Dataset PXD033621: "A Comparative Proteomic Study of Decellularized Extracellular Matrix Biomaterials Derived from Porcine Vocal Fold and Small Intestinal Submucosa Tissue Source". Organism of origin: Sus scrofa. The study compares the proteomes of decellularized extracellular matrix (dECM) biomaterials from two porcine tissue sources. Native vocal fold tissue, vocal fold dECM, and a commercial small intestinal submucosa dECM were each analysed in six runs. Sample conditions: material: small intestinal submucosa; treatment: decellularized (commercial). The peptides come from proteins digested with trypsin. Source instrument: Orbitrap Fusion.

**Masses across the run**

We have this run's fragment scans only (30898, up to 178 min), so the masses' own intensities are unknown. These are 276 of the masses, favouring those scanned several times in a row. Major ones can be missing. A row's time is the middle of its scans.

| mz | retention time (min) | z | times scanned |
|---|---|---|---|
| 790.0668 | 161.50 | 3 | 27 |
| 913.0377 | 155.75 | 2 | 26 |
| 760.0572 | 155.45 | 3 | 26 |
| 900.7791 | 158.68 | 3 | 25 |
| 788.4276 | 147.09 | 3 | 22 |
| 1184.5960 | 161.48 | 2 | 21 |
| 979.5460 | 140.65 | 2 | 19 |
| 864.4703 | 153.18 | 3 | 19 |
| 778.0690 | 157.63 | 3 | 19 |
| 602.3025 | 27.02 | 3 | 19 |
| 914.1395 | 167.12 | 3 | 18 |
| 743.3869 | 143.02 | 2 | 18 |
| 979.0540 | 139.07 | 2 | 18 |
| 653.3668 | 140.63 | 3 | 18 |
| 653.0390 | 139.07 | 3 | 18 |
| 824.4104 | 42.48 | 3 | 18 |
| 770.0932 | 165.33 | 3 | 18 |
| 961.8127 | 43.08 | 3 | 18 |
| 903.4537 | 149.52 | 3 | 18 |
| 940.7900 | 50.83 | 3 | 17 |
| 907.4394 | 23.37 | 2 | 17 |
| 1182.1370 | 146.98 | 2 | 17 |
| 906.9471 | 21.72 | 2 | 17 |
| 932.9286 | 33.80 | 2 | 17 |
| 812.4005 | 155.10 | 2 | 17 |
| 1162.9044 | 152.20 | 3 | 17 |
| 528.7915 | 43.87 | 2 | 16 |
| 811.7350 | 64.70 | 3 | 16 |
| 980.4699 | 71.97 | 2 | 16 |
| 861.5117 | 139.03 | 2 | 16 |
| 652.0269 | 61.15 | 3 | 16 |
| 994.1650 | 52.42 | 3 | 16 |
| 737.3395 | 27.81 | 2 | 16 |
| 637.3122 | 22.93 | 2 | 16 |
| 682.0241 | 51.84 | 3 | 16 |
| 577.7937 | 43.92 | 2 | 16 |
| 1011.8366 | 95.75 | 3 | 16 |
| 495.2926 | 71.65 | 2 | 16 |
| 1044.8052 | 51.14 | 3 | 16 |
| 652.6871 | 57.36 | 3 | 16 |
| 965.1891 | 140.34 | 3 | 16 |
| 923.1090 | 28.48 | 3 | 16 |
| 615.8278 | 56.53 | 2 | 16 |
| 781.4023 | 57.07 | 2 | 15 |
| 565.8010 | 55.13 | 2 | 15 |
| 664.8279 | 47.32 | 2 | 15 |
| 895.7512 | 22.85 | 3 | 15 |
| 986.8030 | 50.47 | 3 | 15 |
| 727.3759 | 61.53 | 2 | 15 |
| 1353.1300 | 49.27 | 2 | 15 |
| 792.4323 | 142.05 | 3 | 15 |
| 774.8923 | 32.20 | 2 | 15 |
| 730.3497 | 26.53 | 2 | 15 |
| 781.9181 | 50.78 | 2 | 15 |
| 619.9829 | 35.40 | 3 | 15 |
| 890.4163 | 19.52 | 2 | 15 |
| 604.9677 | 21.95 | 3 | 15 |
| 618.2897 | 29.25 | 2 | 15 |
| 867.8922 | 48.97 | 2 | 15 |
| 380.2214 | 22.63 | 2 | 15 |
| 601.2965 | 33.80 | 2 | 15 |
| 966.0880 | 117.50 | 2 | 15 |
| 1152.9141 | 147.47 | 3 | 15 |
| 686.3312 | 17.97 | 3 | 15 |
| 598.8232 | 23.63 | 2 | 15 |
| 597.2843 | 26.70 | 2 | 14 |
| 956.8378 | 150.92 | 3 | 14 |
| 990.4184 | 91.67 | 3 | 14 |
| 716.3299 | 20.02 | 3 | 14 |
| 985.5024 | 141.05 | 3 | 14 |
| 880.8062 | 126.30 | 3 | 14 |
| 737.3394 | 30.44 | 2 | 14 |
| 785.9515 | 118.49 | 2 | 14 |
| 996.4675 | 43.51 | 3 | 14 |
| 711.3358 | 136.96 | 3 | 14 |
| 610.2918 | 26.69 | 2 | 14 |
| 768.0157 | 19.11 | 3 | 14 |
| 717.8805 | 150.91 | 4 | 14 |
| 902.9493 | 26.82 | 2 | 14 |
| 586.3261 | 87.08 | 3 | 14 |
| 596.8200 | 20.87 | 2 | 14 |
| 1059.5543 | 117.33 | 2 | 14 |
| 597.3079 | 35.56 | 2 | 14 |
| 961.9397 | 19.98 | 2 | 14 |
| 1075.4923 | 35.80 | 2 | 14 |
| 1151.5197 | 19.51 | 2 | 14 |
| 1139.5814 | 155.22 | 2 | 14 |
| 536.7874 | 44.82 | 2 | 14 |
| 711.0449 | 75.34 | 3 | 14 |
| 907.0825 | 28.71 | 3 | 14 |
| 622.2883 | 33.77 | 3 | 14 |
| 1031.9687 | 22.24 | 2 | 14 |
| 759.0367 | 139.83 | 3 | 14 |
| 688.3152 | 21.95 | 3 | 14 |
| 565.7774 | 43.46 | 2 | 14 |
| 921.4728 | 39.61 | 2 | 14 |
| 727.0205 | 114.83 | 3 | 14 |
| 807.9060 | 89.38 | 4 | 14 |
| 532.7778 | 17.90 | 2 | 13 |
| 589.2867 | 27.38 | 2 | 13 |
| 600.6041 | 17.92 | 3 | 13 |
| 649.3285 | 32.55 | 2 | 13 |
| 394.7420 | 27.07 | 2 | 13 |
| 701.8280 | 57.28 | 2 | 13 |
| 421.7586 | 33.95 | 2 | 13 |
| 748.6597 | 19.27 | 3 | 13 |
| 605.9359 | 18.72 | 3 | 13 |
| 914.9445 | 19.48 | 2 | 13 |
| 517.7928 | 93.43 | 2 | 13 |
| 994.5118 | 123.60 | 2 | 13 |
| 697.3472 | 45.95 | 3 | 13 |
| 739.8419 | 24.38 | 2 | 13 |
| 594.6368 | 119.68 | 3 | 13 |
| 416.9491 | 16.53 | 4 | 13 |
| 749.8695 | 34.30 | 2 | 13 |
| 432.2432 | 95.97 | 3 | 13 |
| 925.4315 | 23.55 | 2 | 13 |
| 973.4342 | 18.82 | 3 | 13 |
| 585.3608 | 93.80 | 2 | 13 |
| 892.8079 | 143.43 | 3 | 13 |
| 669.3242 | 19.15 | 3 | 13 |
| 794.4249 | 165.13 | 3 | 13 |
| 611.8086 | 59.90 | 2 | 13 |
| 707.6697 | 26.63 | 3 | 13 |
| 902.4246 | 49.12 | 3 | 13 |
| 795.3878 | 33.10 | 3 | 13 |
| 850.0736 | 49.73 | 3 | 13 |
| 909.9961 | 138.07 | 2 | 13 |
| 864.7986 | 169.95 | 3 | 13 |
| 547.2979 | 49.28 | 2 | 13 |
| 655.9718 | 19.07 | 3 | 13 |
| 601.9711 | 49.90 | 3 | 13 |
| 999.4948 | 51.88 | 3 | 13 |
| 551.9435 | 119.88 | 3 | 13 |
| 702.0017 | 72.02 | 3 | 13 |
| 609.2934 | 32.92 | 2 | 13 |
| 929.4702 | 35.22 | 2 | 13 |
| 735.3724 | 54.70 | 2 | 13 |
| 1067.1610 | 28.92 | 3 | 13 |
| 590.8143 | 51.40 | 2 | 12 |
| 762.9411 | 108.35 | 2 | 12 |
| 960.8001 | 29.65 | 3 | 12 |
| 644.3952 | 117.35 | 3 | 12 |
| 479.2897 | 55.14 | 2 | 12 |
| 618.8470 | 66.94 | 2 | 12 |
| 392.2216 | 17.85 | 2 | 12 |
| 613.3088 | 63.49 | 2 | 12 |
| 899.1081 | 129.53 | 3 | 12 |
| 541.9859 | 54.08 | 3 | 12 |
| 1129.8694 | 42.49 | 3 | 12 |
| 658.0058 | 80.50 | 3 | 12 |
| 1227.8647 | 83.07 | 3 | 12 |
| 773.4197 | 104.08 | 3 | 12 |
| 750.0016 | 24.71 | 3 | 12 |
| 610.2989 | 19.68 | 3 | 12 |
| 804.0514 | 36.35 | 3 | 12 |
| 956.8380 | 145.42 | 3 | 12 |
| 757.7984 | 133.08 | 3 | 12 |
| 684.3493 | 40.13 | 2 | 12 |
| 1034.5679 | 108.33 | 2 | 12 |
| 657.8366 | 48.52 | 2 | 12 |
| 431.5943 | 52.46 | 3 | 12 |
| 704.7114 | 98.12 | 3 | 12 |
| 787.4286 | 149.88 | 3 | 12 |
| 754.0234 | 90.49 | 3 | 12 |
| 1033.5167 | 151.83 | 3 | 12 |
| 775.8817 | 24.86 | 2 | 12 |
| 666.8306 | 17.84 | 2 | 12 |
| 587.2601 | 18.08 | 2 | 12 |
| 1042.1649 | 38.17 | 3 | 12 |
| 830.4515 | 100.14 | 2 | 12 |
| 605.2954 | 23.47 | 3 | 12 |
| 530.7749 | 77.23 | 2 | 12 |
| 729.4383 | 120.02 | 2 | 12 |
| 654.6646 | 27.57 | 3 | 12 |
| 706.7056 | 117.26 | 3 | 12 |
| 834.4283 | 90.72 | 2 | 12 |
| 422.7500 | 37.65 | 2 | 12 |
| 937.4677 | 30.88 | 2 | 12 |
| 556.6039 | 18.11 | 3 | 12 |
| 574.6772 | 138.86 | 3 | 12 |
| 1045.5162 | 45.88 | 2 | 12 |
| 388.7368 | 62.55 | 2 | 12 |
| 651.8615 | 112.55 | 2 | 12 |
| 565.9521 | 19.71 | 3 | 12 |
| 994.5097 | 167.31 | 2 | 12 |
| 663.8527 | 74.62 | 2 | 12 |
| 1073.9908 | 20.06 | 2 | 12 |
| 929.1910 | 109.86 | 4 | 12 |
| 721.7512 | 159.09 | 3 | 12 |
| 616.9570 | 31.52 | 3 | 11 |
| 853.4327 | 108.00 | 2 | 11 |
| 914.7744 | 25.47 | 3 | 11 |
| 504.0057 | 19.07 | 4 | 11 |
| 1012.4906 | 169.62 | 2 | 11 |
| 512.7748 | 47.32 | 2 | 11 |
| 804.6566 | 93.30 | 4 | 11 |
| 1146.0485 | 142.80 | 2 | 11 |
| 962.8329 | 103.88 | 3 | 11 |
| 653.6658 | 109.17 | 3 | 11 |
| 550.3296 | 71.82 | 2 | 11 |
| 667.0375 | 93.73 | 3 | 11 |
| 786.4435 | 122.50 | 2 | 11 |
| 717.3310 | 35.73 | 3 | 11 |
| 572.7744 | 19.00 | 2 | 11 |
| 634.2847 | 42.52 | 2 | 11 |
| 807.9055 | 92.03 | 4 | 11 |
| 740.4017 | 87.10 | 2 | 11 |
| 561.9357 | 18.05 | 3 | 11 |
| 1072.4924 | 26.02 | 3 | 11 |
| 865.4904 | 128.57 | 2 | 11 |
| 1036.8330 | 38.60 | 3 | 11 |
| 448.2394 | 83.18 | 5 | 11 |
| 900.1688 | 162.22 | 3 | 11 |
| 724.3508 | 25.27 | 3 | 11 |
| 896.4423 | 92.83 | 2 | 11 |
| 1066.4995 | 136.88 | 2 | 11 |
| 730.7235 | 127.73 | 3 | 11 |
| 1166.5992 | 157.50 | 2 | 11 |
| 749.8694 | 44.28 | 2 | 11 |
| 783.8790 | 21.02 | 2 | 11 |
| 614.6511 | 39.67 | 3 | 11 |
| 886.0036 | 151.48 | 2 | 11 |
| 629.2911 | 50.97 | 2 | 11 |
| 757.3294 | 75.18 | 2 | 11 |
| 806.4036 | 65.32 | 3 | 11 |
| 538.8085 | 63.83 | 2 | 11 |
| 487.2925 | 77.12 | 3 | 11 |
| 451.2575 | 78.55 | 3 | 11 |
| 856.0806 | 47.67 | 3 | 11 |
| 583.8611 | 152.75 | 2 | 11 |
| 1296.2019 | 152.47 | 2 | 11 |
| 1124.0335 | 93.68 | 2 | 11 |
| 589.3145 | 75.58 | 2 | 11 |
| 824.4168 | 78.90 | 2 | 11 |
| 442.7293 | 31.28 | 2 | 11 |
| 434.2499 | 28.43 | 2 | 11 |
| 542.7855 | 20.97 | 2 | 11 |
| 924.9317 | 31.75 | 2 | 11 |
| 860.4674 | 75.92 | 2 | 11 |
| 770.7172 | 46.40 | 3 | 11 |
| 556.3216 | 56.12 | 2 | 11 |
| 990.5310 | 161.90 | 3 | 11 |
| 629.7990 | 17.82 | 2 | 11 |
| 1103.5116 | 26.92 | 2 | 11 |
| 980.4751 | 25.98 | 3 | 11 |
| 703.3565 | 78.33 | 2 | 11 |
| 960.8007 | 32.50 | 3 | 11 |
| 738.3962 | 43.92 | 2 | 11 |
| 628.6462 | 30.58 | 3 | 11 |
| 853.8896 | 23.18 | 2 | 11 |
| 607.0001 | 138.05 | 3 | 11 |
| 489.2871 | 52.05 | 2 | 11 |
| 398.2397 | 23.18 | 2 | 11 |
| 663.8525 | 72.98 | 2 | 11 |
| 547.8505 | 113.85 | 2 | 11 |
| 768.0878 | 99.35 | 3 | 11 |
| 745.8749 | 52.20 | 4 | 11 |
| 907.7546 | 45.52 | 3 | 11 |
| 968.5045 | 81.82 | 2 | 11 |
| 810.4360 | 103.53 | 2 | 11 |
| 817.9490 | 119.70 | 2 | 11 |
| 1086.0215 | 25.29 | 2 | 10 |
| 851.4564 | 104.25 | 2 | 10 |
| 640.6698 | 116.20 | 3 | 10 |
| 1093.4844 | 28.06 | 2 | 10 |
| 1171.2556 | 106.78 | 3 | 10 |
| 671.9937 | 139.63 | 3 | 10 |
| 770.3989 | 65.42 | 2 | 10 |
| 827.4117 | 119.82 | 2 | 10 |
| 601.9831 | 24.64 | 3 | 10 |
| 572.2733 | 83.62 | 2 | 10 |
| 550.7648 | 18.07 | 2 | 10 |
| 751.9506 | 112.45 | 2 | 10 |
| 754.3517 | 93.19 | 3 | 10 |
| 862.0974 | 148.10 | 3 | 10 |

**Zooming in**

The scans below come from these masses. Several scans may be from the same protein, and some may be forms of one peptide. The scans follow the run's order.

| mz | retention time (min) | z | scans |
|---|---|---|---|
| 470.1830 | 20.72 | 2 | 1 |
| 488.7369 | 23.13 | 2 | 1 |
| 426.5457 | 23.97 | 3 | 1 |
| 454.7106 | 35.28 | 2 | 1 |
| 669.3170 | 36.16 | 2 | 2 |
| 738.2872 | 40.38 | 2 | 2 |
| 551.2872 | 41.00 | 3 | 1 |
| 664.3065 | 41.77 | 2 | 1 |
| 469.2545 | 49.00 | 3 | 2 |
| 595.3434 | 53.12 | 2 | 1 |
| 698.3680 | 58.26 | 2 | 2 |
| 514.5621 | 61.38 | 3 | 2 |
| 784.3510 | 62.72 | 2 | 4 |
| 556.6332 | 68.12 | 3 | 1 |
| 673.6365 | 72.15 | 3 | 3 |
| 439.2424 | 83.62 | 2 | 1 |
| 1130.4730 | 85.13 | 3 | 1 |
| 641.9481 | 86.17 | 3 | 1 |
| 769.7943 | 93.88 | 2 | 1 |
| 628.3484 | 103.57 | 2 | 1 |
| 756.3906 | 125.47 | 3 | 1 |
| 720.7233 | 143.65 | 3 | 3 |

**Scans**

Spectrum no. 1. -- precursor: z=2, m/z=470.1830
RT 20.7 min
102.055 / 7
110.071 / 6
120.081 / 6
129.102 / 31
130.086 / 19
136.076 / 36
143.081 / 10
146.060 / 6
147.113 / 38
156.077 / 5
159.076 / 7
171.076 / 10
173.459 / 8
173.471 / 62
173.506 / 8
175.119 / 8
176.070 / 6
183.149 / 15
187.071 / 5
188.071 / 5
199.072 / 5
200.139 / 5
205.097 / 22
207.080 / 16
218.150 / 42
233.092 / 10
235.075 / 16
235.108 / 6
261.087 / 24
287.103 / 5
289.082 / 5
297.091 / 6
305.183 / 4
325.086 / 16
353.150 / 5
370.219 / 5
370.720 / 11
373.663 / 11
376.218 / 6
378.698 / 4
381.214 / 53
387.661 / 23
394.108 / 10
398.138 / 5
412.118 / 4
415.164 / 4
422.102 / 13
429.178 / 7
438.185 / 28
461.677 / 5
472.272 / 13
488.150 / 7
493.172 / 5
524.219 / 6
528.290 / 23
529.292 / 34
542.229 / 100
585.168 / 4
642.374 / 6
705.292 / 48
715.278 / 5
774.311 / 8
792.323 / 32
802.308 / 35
What each peak is: 147.113 y1+ +K | 218.150 y2+ +A | 381.214 y3+ +Y | 542.229 y4+ +C(cm) | 705.292 y5+ +Y | 353.150 y5++ | 792.323 y6+ +S | 235.075 b2+ +M(ox)S | 398.138 b3+ +Y | 129.102 y1-H2O+ | 130.086 y1-NH3+ | 200.139 y2-H2O+ | 524.219 y4-H2O+ | 774.311 y6-H2O+ | 387.661 y6-H2O++ | 171.076 b2-CH4SO+ | 207.080 a2+ | 438.185 precursor-CH4SO++ | 235.108 int. YA | 297.091 int. YC(cm)-CO | 325.086 int. YC(cm) | 394.108 int. SYC(cm)-H2O | 412.118 int. SYC(cm) | 488.150 int. YC(cm)Y | 136.076 imm. Y
Peptide call: M(ox)SYC(cm)YAK
Chance of being right: 0.99
Other candidates: none

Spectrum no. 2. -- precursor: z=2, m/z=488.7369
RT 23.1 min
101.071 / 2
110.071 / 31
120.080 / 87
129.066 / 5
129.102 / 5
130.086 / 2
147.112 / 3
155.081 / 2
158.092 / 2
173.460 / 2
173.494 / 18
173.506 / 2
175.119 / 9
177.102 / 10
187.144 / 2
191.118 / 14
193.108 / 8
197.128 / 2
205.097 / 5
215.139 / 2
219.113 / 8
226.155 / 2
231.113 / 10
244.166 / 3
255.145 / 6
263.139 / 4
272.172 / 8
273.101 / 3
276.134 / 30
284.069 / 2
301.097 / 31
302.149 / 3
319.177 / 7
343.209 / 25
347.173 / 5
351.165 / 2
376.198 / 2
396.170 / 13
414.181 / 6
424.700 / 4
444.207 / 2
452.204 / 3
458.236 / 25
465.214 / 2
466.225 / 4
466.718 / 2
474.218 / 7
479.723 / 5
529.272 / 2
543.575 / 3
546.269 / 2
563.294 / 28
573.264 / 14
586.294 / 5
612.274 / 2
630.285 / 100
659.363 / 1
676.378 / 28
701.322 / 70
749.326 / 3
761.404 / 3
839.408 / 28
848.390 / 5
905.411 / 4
What each peak is: 175.119 y1+ +R | 563.294 y5+ | 676.378 y6+ +L | 839.408 y7+ +M(diox) | 301.097 b2+ +HM(diox) | 414.181 b3+ +L | 158.092 y1-NH3+ | 546.269 y5-NH3+ | 396.170 b3-H2O+ | 273.101 a2+ | 110.071 imm. H | 120.080 imm. F
Peptide call: HM(diox)LPSGFR
Chance of being right: 0.90
Other candidates: none

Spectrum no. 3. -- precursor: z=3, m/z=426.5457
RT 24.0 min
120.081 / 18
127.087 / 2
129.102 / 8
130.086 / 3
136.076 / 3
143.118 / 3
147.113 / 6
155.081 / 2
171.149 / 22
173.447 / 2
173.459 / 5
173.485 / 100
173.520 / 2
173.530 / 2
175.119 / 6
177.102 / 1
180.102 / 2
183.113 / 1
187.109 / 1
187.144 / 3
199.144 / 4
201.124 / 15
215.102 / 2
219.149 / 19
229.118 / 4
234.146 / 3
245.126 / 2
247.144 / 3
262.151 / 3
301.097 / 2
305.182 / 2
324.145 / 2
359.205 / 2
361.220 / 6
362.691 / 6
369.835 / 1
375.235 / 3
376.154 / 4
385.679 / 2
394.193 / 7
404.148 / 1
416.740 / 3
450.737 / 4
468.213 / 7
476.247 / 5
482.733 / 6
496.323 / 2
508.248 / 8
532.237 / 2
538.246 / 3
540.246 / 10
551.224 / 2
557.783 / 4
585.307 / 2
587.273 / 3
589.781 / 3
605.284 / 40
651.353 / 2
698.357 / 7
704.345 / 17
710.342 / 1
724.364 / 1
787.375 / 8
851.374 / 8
What each peak is: 147.113 y1+ +K | 234.146 y2+ +S | 305.182 y3+ +A | 468.213 y4+ +M(diox) | 704.345 y6+ +VH | 851.374 y7+ +M(ox) | 482.733 y8++ +L | 540.246 y9++ +D | 589.781 y10++ +V | 199.144 b2+ +VV | 129.102 y1-H2O+ | 130.086 y1-NH3+ | 787.375 y7-CH4SO+ | 450.737 y8-CH4SO++ | 508.248 y9-CH4SO++ | 557.783 y10-CH4SO++ | 171.149 a2+ | 376.154 int. DLM(ox)
Peptide call: VVDLM(ox)VHM(diox)ASK
Chance of being right: 0.90
Other candidates: none

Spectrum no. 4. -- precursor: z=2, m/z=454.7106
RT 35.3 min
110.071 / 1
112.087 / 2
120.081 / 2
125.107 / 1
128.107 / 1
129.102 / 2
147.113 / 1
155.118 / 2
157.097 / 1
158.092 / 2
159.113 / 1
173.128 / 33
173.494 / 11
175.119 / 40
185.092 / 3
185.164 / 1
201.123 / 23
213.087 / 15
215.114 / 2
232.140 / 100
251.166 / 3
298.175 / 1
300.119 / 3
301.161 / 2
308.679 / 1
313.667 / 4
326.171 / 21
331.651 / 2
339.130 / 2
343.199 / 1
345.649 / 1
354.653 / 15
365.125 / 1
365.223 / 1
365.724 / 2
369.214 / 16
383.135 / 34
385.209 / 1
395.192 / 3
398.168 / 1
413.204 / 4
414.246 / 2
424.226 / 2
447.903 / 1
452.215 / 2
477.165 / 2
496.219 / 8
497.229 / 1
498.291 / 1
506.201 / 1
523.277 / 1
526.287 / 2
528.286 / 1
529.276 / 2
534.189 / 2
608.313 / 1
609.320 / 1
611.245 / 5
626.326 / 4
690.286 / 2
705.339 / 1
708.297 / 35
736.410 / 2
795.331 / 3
What each peak is: 175.119 y1+ +R | 232.140 y2+ +G | 383.135 y3+ +C(triox) | 496.219 y4+ +L | 611.245 y5+ +D | 708.297 y6+ +P | 354.653 y6++ | 795.331 y7+ +S | 398.168 y7++ | 201.123 b2+ +IS | 298.175 b3+ +P | 413.204 b4+ +D | 526.287 b5+ +L | 158.092 y1-NH3+ | 215.114 y2-NH3+ | 365.125 y3-H2O+ | 690.286 y6-H2O+ | 345.649 y6-H2O++ | 395.192 b4-H2O+ | 173.128 a2+ | 385.209 a4+ | 498.291 a5+ | 157.097 int. SP-CO | 185.092 int. SP | 213.087 int. PD | 300.119 int. SPD | 326.171 int. PDL | 477.165 int. PDLC(triox) | 534.189 int. PDLC(triox)G | 112.087 imm. R-NH3
Peptide call: ISPDLC(triox)GR
Chance of being right: 0.90
Other candidates: none

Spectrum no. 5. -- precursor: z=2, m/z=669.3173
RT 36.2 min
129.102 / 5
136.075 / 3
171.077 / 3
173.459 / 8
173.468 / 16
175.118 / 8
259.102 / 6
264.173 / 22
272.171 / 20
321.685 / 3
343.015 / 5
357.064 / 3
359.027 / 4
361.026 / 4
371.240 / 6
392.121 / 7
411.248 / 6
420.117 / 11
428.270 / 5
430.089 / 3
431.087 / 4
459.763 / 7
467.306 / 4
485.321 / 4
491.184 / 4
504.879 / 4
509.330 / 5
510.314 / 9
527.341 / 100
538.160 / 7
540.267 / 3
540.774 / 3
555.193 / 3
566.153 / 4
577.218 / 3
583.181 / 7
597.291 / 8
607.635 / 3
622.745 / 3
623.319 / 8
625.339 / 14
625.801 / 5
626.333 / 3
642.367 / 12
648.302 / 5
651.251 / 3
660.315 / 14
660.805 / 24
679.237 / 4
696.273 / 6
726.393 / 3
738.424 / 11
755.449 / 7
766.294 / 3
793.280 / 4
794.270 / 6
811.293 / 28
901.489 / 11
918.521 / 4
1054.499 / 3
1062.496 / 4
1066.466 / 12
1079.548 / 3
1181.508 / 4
What each peak is: 175.118 y1+ +R | 272.171 y2+ +P | 428.270 y3+ +R | 527.341 y4+ +V | 642.367 y5+ +D | 321.685 y5++ | 755.449 y6+ +L | 918.521 y7+ +Y | 459.763 y7++ | 540.267 y8++ +C(cm) | 597.291 y9++ +N | 625.801 y10++ +G | 259.102 b3+ +SGN | 420.117 b4+ +C(cm) | 583.181 b5+ +Y | 696.273 b6+ +L | 811.293 b7+ +D | 1066.466 b9+ +VR | 411.248 y3-NH3+ | 509.330 y4-H2O+ | 510.314 y4-NH3+ | 625.339 y5-NH3+ | 738.424 y6-NH3+ | 901.489 y7-NH3+ | 1062.496 y8-NH3+ | 566.153 b5-NH3+ | 679.237 b6-NH3+ | 793.280 b7-H2O+ | 794.270 b7-NH3+ | 392.121 a4+ | 660.315 precursor-H2O++ | 660.805 precursor-NH3++ | 136.075 imm. Y | 540.774 y8++ iso1
Peptide call: SGNC(cm)YLDVRPR
Chance of being right: 0.99
Other candidates: none

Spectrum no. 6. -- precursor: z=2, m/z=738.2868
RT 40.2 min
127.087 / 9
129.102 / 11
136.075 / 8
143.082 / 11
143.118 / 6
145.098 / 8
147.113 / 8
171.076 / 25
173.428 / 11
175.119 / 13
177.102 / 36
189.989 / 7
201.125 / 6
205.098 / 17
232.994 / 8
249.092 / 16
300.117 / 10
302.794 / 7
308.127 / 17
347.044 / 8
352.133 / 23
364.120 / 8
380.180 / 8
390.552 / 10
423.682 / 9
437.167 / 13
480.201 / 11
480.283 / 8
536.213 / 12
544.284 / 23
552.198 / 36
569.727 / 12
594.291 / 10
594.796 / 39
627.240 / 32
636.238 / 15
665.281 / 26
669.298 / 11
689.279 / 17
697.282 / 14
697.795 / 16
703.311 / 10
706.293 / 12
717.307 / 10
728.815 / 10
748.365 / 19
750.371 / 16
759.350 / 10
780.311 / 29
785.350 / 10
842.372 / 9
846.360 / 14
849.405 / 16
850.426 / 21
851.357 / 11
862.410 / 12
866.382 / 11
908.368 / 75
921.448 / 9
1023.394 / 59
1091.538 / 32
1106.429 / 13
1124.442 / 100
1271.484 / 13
What each peak is: 147.113 y1+ +K | 308.127 y2+ +C(cm) | 437.167 y3+ +E | 552.198 y4+ +D | 665.281 y5+ +I | 780.311 y6+ +D | 908.368 y8+ +GA | 1023.394 y9+ +N(deam) | 1124.442 y10+ +T | 1271.484 y11+ +M(ox) | 636.238 y11++ | 205.098 b2+ +GF | 352.133 b3+ +M(ox) | 129.102 y1-H2O+ | 1106.429 y10-H2O+ | 627.240 y11-H2O++ | 177.102 a2+ | 706.293 precursor-CH4SO++ | 249.092 int. M(ox)T | 364.120 int. M(ox)TN(deam)
Peptide call: GFM(ox)TN(deam)GADIDEC(cm)K
Chance of being right: 0.99
Other candidates: none

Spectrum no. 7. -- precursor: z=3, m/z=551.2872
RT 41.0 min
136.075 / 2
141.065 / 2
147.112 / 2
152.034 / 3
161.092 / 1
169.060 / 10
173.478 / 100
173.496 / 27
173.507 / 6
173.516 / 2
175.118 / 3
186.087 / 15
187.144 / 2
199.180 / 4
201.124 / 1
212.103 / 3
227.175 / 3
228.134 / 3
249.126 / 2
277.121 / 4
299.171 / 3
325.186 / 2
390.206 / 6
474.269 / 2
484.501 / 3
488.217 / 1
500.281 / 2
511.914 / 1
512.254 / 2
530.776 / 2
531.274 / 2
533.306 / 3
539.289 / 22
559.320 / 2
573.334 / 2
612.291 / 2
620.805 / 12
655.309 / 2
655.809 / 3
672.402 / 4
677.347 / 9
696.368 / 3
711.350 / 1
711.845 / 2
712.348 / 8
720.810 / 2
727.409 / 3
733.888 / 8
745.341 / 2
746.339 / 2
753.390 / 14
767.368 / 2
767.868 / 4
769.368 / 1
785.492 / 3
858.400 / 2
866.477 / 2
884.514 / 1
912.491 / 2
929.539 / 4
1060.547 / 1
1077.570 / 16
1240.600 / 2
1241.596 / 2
What each peak is: 147.112 y1+ +K | 533.306 y5+ | 696.368 y6+ +Y | 753.390 y7+ +G | 866.477 y8+ +I | 1077.570 y10+ +PN | 539.289 y10++ | 1240.600 y11+ +M(diox) | 620.805 y11++ | 677.347 y12++ +L | 733.888 y13++ +I | 186.087 b2+ +GQ | 299.171 b3+ +I | 1060.547 y10-NH3+ | 530.776 y10-NH3++ | 612.291 y11-NH3++ | 169.060 b2-NH3+ | 655.309 b6-NH3+ | 325.186 int. PNI | 390.206 int. ILM(diox) | 488.217 int. LM(diox)PN | 136.075 imm. Y | 531.274 y10-NH3++ iso1 | 1241.596 y11+ iso1
Peptide call: GQILM(diox)PNIGYGSNKK
Chance of being right: 0.90
Other candidates: none

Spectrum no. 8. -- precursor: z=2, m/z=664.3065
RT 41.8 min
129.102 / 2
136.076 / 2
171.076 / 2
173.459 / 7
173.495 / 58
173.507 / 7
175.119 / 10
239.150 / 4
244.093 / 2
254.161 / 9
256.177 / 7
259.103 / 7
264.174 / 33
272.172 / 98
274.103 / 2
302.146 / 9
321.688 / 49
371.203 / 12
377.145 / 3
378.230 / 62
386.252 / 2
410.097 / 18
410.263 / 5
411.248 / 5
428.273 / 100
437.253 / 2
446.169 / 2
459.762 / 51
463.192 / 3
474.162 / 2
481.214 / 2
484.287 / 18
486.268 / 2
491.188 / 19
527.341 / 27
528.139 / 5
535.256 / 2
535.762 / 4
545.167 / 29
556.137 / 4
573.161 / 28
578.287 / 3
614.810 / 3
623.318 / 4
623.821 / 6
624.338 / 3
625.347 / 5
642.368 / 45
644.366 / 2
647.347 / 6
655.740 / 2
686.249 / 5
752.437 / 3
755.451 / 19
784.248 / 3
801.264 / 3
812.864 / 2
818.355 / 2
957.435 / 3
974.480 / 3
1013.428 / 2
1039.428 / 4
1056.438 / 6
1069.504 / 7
Compared with scan 5, the neutral mass is about 10.02 Da lighter. The peaks in common include scan 5's y1+, y2+, y3+, y4+, y5+, y5++, y6+ and y7++. Moved by the same mass: scan 5's b4+ to 410.097, b5+ to 573.161, b6+ to 686.249, b7+ to 801.264, b9+ to 1056.438.
What each peak is: 175.119 y1+ +R | 272.172 y2+ +P | 428.273 y3+ +R | 527.341 y4+ +V | 642.368 y5+ +D | 321.688 y5++ | 755.451 y6+ +L | 378.230 y6++ | 459.762 y7++ +Y | 1069.504 y8+ +C(triox) | 535.256 y8++ | 259.103 b3+ +SGN | 410.097 b4+ +C(triox) | 573.161 b5+ +Y | 686.249 b6+ +L | 801.264 b7+ +D | 1056.438 b9+ +VR | 254.161 y2-H2O+ | 410.263 y3-H2O+ | 411.248 y3-NH3+ | 625.347 y5-NH3+ | 556.137 b5-NH3+ | 784.248 b7-NH3+ | 545.167 a5+ | 256.177 int. VR | 371.203 int. DVR | 484.287 int. LDVR | 136.076 imm. Y
Peptide call: SGNC(triox)YLDVRPR
Chance of being right: 0.90
Other candidates: none

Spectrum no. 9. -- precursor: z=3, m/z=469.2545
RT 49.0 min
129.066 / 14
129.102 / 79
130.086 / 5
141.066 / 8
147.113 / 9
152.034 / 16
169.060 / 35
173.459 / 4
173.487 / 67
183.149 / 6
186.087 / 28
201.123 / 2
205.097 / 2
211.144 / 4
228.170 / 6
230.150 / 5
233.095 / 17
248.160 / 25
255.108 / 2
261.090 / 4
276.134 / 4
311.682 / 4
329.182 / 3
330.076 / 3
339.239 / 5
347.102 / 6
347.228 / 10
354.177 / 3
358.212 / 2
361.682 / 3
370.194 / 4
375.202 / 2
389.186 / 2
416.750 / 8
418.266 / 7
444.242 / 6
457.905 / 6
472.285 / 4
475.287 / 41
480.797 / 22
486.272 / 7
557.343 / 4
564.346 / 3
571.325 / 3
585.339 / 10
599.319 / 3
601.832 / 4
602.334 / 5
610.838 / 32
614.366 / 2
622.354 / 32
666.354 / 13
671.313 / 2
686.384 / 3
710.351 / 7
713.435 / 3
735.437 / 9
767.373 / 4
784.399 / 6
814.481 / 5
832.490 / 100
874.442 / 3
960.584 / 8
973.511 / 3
What each peak is: 147.113 y1+ +K | 248.160 y2+ +T | 347.228 y3+ +V | 418.266 y4+ +A | 475.287 y5+ +G | 622.354 y6+ +F | 311.682 y6++ | 735.437 y7+ +L | 832.490 y8+ +P | 416.750 y8++ | 960.584 y9+ +K | 480.797 y9++ | 610.838 y11++ +C(cm)V | 186.087 b2+ +GQ | 347.102 b3+ +C(cm) | 671.313 b6+ +VKP | 784.399 b7+ +L | 129.102 y1-H2O+ | 130.086 y1-NH3+ | 230.150 y2-H2O+ | 201.123 y4-NH3++ | 814.481 y8-H2O+ | 472.285 y9-NH3++ | 601.832 y11-H2O++ | 666.354 y12-NH3++ | 169.060 b2-NH3+ | 330.076 b3-NH3+ | 767.373 b7-NH3+ | 129.066 int. GA | 183.149 int. PL-CO | 205.097 int. FG | 211.144 int. PL | 228.170 int. VK | 233.095 int. C(cm)V-CO | 261.090 int. C(cm)V | 276.134 int. FGA | 329.182 int. GAVT | 339.239 int. KPL | 358.212 int. PLF | 375.202 int. FGAV | 389.186 int. C(cm)VK | 486.272 int. PLFGA | 585.339 int. PLFGAV | 602.334 y11-H2O++ iso1
Peptide call: GQC(cm)VKPLFGAVTK
Chance of being right: 0.99
Other candidates: none

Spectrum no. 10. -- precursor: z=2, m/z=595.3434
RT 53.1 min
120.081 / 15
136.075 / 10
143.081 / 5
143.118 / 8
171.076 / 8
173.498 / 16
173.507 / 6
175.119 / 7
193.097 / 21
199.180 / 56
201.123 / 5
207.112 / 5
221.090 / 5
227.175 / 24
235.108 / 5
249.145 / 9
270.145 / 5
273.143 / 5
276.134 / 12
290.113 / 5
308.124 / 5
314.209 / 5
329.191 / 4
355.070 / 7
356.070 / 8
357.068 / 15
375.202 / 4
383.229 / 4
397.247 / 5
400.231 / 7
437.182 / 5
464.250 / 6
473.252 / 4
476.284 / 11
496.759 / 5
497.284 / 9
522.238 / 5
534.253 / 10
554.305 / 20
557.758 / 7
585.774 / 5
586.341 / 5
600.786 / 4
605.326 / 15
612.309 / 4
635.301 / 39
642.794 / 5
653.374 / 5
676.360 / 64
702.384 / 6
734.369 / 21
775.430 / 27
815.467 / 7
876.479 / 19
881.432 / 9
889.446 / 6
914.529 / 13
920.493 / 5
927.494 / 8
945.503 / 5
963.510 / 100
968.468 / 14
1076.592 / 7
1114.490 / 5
What each peak is: 175.119 y1+ +R | 476.284 y4+ +SIT | 605.326 y5+ +E | 676.360 y6+ +A | 775.430 y7+ +V | 876.479 y8+ +T | 963.510 y9+ +S | 1076.592 y10+ +L | 227.175 b2+ +IL | 314.209 b3+ +S | 945.503 y9-H2O+ | 473.252 y9-H2O++ | 397.247 b4-H2O+ | 199.180 a2+ | 586.341 precursor-H2O++ | 201.123 int. LS
Peptide call: ILSTVAESITR
Chance of being right: 0.99
Other candidates: none

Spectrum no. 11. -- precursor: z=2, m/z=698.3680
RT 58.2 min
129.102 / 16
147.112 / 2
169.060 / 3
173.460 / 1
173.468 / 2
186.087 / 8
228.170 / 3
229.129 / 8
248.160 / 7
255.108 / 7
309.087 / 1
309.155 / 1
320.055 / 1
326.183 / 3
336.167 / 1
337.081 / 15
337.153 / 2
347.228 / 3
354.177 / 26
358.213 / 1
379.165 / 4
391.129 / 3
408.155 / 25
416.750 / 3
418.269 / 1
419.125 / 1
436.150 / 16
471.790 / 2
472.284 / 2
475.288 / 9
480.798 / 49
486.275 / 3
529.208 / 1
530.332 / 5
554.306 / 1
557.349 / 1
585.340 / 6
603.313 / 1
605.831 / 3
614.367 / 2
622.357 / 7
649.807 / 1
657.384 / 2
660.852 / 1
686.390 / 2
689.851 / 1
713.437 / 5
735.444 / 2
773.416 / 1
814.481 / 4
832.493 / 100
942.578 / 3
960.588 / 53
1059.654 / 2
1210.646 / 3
Relative to scan 9, the neutral mass is about 10.02 Da lighter. The peaks in common include scan 9's y4+, y5+, y6+, y7+, y8+, y8++, y9+ and y9++. Shifted by that mass, divided by the ion's charge: that scan's b3+ to 337.081, y11++ to 605.831.
What each peak is: 147.112 y1+ +K | 248.160 y2+ +T | 347.228 y3+ +V | 418.269 y4+ +A | 475.288 y5+ +G | 622.357 y6+ +F | 735.444 y7+ +L | 832.493 y8+ +P | 416.750 y8++ | 960.588 y9+ +K | 480.798 y9++ | 1059.654 y10+ +V | 530.332 y10++ | 1210.646 y11+ +C(triox) | 605.831 y11++ | 186.087 b2+ +GQ | 337.081 b3+ +C(triox) | 436.150 b4+ +V | 129.102 y1-H2O+ | 814.481 y8-H2O+ | 942.578 y9-H2O+ | 471.790 y9-H2O++ | 472.284 y9-NH3++ | 660.852 y12-H2O++ | 169.060 b2-NH3+ | 320.055 b3-NH3+ | 419.125 b4-NH3+ | 309.087 a3+ | 408.155 a4+ | 689.851 precursor-NH3++ | 228.170 int. VK | 358.213 int. PLF | 379.165 int. C(triox)VK | 486.275 int. PLFGA | 585.340 int. PLFGAV
Peptide call: GQC(triox)VKPLFGAVTK
Chance of being right: 0.90
Other candidates: none

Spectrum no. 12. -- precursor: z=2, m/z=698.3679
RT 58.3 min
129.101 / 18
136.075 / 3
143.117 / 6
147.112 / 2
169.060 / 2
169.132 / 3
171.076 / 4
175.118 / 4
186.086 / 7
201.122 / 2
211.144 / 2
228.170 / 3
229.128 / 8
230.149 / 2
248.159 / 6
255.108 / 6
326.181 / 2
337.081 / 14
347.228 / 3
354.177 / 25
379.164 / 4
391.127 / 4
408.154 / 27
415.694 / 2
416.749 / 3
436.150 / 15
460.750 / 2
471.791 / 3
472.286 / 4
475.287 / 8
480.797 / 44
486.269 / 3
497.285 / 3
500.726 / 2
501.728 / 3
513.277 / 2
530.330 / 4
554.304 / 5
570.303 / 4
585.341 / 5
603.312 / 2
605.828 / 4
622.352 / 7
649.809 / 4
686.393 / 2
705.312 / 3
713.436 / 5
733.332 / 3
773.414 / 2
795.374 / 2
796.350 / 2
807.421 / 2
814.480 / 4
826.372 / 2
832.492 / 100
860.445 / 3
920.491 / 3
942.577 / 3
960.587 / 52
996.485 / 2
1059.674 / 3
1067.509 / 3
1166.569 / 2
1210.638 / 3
The same precursor as scan 11 and at about the same time. Recurring here: that scan's y6+, y8+, y8++, y9+, y9++, y10++, y11+ and y11++.
What each peak is: 147.112 y1+ +K | 248.159 y2+ +T | 347.228 y3+ +V | 475.287 y5+ +GA | 622.352 y6+ +F | 832.492 y8+ +PL | 416.749 y8++ | 960.587 y9+ +K | 480.797 y9++ | 530.330 y10++ +V | 1210.638 y11+ +C(triox) | 605.828 y11++ | 186.086 b2+ +GQ | 337.081 b3+ +C(triox) | 436.150 b4+ +V | 129.101 y1-H2O+ | 230.149 y2-H2O+ | 814.480 y8-H2O+ | 942.577 y9-H2O+ | 471.791 y9-H2O++ | 472.286 y9-NH3++ | 169.060 b2-NH3+ | 408.154 a4+ | 201.122 int. VT | 211.144 int. PL | 228.170 int. VK | 379.164 int. C(triox)VK | 486.269 int. PLFGA | 585.341 int. PLFGAV
Peptide call: GQC(triox)VKPLFGAVTK
Chance of being right: 0.90
Other candidates: none

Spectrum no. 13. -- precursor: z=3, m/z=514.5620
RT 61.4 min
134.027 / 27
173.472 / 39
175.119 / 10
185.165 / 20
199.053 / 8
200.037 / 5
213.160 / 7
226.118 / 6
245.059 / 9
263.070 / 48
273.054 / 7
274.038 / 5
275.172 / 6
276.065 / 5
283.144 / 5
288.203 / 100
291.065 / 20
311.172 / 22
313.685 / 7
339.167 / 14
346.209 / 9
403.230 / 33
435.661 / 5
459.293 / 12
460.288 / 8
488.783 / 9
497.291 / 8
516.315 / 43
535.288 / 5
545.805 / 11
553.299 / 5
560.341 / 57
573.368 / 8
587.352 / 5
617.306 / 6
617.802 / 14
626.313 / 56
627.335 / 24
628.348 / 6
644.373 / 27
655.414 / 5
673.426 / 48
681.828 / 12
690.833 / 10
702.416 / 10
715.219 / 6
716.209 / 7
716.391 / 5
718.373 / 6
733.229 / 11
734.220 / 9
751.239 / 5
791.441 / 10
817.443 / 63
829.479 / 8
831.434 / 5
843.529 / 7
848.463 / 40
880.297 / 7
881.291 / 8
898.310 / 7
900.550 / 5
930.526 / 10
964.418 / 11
What each peak is: 175.119 y1+ +R | 288.203 y2+ +L | 403.230 y3+ +D | 516.315 y4+ +L | 644.373 y5+ +Q | 791.441 y6+ +F | 848.463 y7+ +G | 488.783 y8++ +K | 545.805 y9++ +N | 626.313 y10++ +C(cm) | 690.833 y11++ +E | 291.065 b2+ +C(cm)E | 751.239 b6+ | 898.310 b7+ +F | 313.685 y5-H2O++ | 831.434 y7-NH3+ | 617.306 y10-H2O++ | 617.802 y10-NH3++ | 681.828 y11-H2O++ | 273.054 b2-H2O+ | 733.229 b6-H2O+ | 734.220 b6-NH3+ | 880.297 b7-H2O+ | 134.027 a1+ | 263.070 a2+ | 276.065 int. C(cm)N
Peptide call: C(cm)EC(cm)NKGFQLDLR
Chance of being right: 0.99
Other candidates: none
Probable co-eluting peptide: VLDELTLAR, 2+, precursor 515.30. Ions: 213.160 b2+ | 460.288 y4+ | 573.368 y5+ | 702.416 y6+ | 817.443 y7+ | 930.526 y8+

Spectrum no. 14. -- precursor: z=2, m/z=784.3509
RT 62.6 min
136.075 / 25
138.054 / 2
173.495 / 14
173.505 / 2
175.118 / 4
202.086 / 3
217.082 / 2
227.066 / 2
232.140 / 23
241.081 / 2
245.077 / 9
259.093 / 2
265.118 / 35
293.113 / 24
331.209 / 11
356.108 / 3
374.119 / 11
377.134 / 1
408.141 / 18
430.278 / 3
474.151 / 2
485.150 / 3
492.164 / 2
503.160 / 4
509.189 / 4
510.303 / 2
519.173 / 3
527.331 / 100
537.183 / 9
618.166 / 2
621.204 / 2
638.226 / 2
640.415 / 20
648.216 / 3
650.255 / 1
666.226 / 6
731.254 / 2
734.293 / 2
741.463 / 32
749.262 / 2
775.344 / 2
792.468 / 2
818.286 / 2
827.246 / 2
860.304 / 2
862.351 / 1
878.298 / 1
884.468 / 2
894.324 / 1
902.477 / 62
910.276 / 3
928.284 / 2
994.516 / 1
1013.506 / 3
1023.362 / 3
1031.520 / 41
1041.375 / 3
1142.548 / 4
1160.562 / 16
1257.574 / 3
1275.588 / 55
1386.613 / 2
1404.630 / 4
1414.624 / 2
What each peak is: 175.118 y1+ +R | 232.140 y2+ +G | 331.209 y3+ +V | 430.278 y4+ +V | 527.331 y5+ +P | 640.415 y6+ +L | 741.463 y7+ +T | 902.477 y8+ +C(cm) | 1031.520 y9+ +E | 1160.562 y10+ +E | 1275.588 y11+ +D | 1404.630 y12+ +E | 293.113 b2+ +YE | 408.141 b3+ +D | 537.183 b4+ +E | 666.226 b5+ +E | 827.246 b6+ +C(cm) | 928.284 b7+ +T | 1041.375 b8+ +L | 510.303 y5-NH3+ | 884.468 y8-H2O+ | 1013.506 y9-H2O+ | 1142.548 y10-H2O+ | 1257.574 y11-H2O+ | 1386.613 y12-H2O+ | 519.173 b4-H2O+ | 648.216 b5-H2O+ | 910.276 b7-H2O+ | 1023.362 b8-H2O+ | 265.118 a2+ | 509.189 a4+ | 775.344 precursor-H2O++ | 217.082 int. ED-CO | 227.066 int. ED-H2O | 241.081 int. EE-H2O | 245.077 int. ED | 259.093 int. EE | 356.108 int. EDE-H2O | 374.119 int. EDE | 503.160 int. EDEE | 136.075 imm. Y
Peptide call: YEDEEC(cm)TLPVVGR
Chance of being right: 0.99
Other candidates: none

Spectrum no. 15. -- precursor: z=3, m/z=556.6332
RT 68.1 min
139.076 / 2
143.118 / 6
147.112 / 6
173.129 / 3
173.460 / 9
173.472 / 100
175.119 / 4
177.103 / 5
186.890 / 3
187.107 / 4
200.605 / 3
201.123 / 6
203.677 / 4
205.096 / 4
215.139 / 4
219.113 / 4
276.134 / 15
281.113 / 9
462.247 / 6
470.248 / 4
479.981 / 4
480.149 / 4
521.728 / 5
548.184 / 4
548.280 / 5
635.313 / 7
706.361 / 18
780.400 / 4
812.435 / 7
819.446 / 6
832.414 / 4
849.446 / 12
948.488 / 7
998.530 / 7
What each peak is: none
Peptide call: no peptide assigned

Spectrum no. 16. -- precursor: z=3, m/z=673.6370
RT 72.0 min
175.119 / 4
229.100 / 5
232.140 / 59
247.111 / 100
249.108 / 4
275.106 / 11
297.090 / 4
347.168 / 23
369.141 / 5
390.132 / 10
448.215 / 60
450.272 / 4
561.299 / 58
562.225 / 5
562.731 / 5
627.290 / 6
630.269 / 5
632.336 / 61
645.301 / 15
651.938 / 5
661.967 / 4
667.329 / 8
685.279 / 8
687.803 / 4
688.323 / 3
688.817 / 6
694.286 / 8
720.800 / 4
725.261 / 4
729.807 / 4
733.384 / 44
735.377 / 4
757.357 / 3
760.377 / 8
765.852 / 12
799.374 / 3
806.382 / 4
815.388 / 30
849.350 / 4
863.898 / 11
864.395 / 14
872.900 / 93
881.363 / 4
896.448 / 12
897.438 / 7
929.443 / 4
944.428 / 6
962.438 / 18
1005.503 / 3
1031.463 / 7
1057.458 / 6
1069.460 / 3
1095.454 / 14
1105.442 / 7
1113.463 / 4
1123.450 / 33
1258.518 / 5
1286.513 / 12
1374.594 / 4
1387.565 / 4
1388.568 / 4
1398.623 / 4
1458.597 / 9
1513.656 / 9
What each peak is: 175.119 y1+ +R | 232.140 y2+ +G | 347.168 y3+ +N(deam) | 448.215 y4+ +T | 561.299 y5+ +L | 632.336 y6+ +A | 733.384 y7+ +T | 896.448 y8+ +Y | 1057.458 y9+ +C(cm) | 1374.594 y12+ +PGY | 687.803 y12++ | 765.852 y13++ +R | 815.388 y14++ +V | 872.900 y15++ +D | 929.443 y16++ +I | 275.106 b2+ +C(cm)I | 390.132 b3+ +D | 645.301 b5+ +VR | 799.374 b7+ +PG | 962.438 b8+ +Y | 1123.450 b9+ +C(cm) | 562.225 b9++ | 1286.513 b10+ +Y | 1387.565 b11+ +T | 694.286 b11++ | 1458.597 b12+ +A | 729.807 b12++ | 630.269 y11-H2O++ | 806.382 y14-H2O++ | 863.898 y15-H2O++ | 864.395 y15-NH3++ | 627.290 b5-H2O+ | 944.428 b8-H2O+ | 1105.442 b9-H2O+ | 685.279 b11-H2O++ | 720.800 b12-H2O++ | 247.111 a2+ | 1095.454 a9+ | 1258.518 a10+ | 562.731 b9++ iso1 | 1388.568 b11+ iso1
Peptide call: C(cm)IDVRPGYC(cm)YTALTN(deam)GR
Chance of being right: 0.99
Other candidates: none

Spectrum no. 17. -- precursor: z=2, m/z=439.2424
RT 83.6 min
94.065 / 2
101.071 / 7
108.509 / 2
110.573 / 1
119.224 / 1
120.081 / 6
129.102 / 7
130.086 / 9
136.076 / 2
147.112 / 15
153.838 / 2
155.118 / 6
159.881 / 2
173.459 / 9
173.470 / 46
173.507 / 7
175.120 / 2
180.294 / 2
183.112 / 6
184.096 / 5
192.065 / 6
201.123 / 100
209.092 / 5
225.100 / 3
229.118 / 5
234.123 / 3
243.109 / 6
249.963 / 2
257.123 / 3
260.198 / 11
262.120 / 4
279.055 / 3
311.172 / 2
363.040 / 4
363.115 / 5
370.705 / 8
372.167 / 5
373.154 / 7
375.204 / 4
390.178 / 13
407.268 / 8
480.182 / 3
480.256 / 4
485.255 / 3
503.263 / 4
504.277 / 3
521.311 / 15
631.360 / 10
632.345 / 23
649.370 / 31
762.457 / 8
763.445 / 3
What each peak is: 147.112 y1+ +K | 260.198 y2+ +L | 407.268 y3+ +F | 521.311 y4+ +N | 649.370 y5+ +Q | 229.118 b2+ +EV | 129.102 y1-H2O+ | 130.086 y1-NH3+ | 504.277 y4-NH3+ | 632.345 y5-NH3+ | 201.123 a2+ | 234.123 int. NF-CO | 243.109 int. QN | 262.120 int. NF | 375.204 int. NFL | 390.178 int. QNF | 503.263 int. QNFL | 101.071 imm. Q | 120.081 imm. F
Peptide call: EVQNFLK
Chance of being right: 0.95
Other candidates: none

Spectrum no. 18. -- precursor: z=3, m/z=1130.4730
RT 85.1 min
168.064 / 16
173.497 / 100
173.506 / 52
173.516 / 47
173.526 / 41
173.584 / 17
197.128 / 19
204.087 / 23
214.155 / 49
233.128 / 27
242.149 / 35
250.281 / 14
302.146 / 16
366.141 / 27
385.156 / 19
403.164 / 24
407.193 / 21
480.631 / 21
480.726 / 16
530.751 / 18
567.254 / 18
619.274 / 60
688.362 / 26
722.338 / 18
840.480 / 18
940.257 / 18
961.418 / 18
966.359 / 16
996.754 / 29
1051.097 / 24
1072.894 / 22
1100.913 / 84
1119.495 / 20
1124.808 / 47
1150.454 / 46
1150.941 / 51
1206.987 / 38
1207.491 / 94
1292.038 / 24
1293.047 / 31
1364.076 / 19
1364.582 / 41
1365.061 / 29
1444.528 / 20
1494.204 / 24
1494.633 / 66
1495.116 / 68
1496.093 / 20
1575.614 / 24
What each peak is: 407.193 y3+ +VC(cm)K | 619.274 y5+ +PD | 1444.528 y11+ | 966.359 y16++ | 1100.913 y19++ +GPD | 1150.454 y20++ +V | 1206.987 y21++ +I | 1292.038 y23++ +GI | 1364.076 y25++ +GS | 242.149 b2+ +QI | 403.164 b3+ +C(cm) | 385.156 b3-H2O+ | 214.155 a2+ | 1207.491 y21++ iso1 | 1364.582 y25++ iso1
Peptide call: QIC(cm)PYGSGIIVGPDDSAVDM(diox)DEC(cm)KEPDVC(cm)K
Chance of being right: 0.35
Other candidates: none

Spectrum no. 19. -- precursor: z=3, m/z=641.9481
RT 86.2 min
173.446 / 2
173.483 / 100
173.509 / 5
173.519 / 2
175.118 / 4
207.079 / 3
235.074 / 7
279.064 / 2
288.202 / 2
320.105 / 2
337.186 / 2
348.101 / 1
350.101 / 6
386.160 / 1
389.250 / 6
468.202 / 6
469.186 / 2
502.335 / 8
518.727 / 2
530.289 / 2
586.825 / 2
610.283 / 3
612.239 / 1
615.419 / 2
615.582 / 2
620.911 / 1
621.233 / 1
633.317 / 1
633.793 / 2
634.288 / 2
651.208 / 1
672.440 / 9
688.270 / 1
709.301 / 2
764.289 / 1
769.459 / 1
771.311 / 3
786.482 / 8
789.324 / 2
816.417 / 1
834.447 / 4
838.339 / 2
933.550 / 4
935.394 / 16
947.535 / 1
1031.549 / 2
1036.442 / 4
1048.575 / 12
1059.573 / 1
What each peak is: 175.118 y1+ +R | 288.202 y2+ +I | 709.301 y5+ +M(diox)C(cm)P | 838.339 y6+ +E | 935.394 y7+ +P | 468.202 y7++ | 1036.442 y8+ +T | 518.727 y8++ | 348.101 b2+ +C(cm)W | 688.270 b6+ | 789.324 b7+ +T | 771.311 b7-H2O+ | 320.105 a2+
Peptide call: C(cm)WSPGVTVTPEM(diox)C(cm)PIR
Chance of being right: 0.90
Other candidates: none

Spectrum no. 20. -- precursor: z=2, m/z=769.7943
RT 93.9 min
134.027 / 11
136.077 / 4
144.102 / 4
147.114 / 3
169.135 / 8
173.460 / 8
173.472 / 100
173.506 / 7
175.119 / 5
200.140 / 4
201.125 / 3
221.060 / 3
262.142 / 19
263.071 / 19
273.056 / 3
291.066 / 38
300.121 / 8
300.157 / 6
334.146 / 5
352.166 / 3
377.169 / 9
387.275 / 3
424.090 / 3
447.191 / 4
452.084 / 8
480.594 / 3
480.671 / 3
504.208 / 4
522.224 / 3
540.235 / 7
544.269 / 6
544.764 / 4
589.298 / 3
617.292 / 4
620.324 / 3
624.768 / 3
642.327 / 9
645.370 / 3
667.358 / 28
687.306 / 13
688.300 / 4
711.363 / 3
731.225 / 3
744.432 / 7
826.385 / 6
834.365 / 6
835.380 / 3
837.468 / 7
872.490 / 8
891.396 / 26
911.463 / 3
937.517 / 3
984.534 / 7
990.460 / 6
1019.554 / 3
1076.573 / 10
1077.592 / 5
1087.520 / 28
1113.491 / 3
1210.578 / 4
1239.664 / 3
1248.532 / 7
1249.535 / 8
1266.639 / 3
What each peak is: 147.114 y1+ +K | 262.142 y2+ +D | 377.169 y3+ +N(deam) | 540.235 y4+ +Y | 687.306 y5+ +F | 834.365 y6+ +F | 891.396 y7+ +G | 990.460 y8+ +V | 1087.520 y9+ +P | 544.269 y9++ | 1248.532 y10+ +C(cm) | 624.768 y10++ | 291.066 b2+ +C(cm)E | 452.084 b3+ +C(cm) | 522.224 y4-H2O+ | 273.056 b2-H2O+ | 134.027 a1+ | 263.071 a2+ | 424.090 a3+ | 352.166 int. GFF | 136.077 imm. Y | 1249.535 y10+ iso1
Peptide call: C(cm)EC(cm)PVGFFYN(deam)DK
Chance of being right: 0.99
Other candidates: none

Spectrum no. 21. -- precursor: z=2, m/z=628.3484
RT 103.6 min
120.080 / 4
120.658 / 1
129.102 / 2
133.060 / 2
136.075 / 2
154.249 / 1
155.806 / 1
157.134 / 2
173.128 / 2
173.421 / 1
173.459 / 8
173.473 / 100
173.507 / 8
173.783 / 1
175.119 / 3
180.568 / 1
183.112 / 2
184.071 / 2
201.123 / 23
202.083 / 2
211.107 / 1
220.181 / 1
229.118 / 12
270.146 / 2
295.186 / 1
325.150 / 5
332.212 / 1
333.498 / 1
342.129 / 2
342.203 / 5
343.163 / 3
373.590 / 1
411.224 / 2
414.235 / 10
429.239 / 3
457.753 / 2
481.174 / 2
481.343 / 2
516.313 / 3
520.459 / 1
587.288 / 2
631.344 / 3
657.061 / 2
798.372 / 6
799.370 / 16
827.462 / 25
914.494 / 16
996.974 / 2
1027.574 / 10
What each peak is: 175.119 y1+ +R | 516.313 y4+ +IID | 631.344 y5+ +D | 827.462 y7+ +PV | 414.235 y7++ | 914.494 y8+ +S | 457.753 y8++ | 1027.574 y9+ +L | 229.118 b2+ +DI | 342.203 b3+ +L | 429.239 b4+ +S | 211.107 b2-H2O+ | 411.224 b4-H2O+ | 201.123 a2+
Peptide call: DILSPVDIIDR
Chance of being right: 0.99
Other candidates: none

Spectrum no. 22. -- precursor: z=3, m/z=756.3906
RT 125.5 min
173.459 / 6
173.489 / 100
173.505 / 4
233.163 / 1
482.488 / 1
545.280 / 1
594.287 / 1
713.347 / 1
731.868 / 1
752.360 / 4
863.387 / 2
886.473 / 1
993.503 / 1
What each peak is: 594.287 y5+ | 752.360 y7+ +GT | 993.503 y9+ +IQ | 863.387 y8-NH3+ | 233.163 a2+
Peptide call: FLTSLPFPELEIQGTGDFQK
Chance of being right: 0.60
Other candidates: none

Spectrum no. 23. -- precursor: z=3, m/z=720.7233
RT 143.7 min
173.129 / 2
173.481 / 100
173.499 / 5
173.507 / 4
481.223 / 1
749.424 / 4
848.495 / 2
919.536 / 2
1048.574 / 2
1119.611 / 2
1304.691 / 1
What each peak is: 749.424 y6+ | 848.495 y7+ +V | 919.536 y8+ +A | 1048.574 y9+ +E | 1119.611 y10+ +A | 1304.691 y12+ +GQ | 173.129 a2+
Peptide call: SIIAETIQGQAEAVFQDIVK
Chance of being right: 0.90
Other candidates: none

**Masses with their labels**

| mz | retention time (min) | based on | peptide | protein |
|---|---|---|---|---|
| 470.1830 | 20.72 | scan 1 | M(ox)SYC(cm)YAK | FBN1 |
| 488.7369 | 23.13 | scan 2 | HM(diox)LPSGFR | RPL32 |
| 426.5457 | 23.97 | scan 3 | VVDLM(ox)VHM(diox)ASK | GAPDH |
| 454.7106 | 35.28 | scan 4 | ISPDLC(triox)GR | FBN1 |
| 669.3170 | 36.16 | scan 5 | SGNC(cm)YLDVRPR | FBN1 |
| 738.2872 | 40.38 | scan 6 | GFM(ox)TN(deam)GADIDEC(cm)K | FBN1 |
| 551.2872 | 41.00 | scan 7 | GQILM(diox)PNIGYGSNKK | RPL32 |
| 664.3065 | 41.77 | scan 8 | SGNC(triox)YLDVRPR | FBN1 |
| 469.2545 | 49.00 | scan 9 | GQC(cm)VKPLFGAVTK | FBN1 |
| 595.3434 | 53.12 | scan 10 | ILSTVAESITR | ENTPD1 |
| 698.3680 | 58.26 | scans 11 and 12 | GQC(triox)VKPLFGAVTK | FBN1 |
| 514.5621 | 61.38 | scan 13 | C(cm)EC(cm)NKGFQLDLR | FBN1 |
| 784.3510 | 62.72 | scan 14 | YEDEEC(cm)TLPVVGR | FBN1 |
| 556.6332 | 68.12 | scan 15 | unknown | - |
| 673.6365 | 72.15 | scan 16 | C(cm)IDVRPGYC(cm)YTALTN(deam)GR | FBN1 |
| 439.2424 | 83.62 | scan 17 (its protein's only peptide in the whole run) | EVQNFLK | PLCD1 (rests on one peptide) |
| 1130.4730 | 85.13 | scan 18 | QIC(cm)PYGSGIIVGPDDSAVDM(diox)DEC(cm)KEPDVC(cm)K (only a guess) | FBN1, if the peptide is right |
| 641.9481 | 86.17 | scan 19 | C(cm)WSPGVTVTPEM(diox)C(cm)PIR | FBN1 |
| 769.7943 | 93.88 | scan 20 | C(cm)EC(cm)PVGFFYN(deam)DK | FBN1 |
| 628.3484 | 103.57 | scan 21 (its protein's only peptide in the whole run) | DILSPVDIIDR | PLPP3 (rests on one peptide) |
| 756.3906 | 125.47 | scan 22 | FLTSLPFPELEIQGTGDFQK (uncertain) | ENTPD1, if the peptide is right |
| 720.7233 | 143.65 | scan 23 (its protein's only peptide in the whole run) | SIIAETIQGQAEAVFQDIVK | Bcl-2-like protein 15 (A0A8D0QWQ9) (rests on one peptide) |

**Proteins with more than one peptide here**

- Scans 1, 4, 5, 6, 8, 9, 11, 12, 13, 14, 16, 19 and 20: 10 peptides of Fibrillin-1 (FBN1, Q9TV36). These scans cover residues 328-344, 365-380, 474-485, 668-680, 962-974, 1076-1083, 1531-1541, 1791-1802, 2058-2064 and 2395-2407 of its 2871 residues. Scan 18 may belong here too.
- Scans 2 and 7: 2 peptides of Large ribosomal subunit protein eL32 (RPL32, Q6QAT0). These scans cover residues 51-65 and 68-75 of its 135 residues.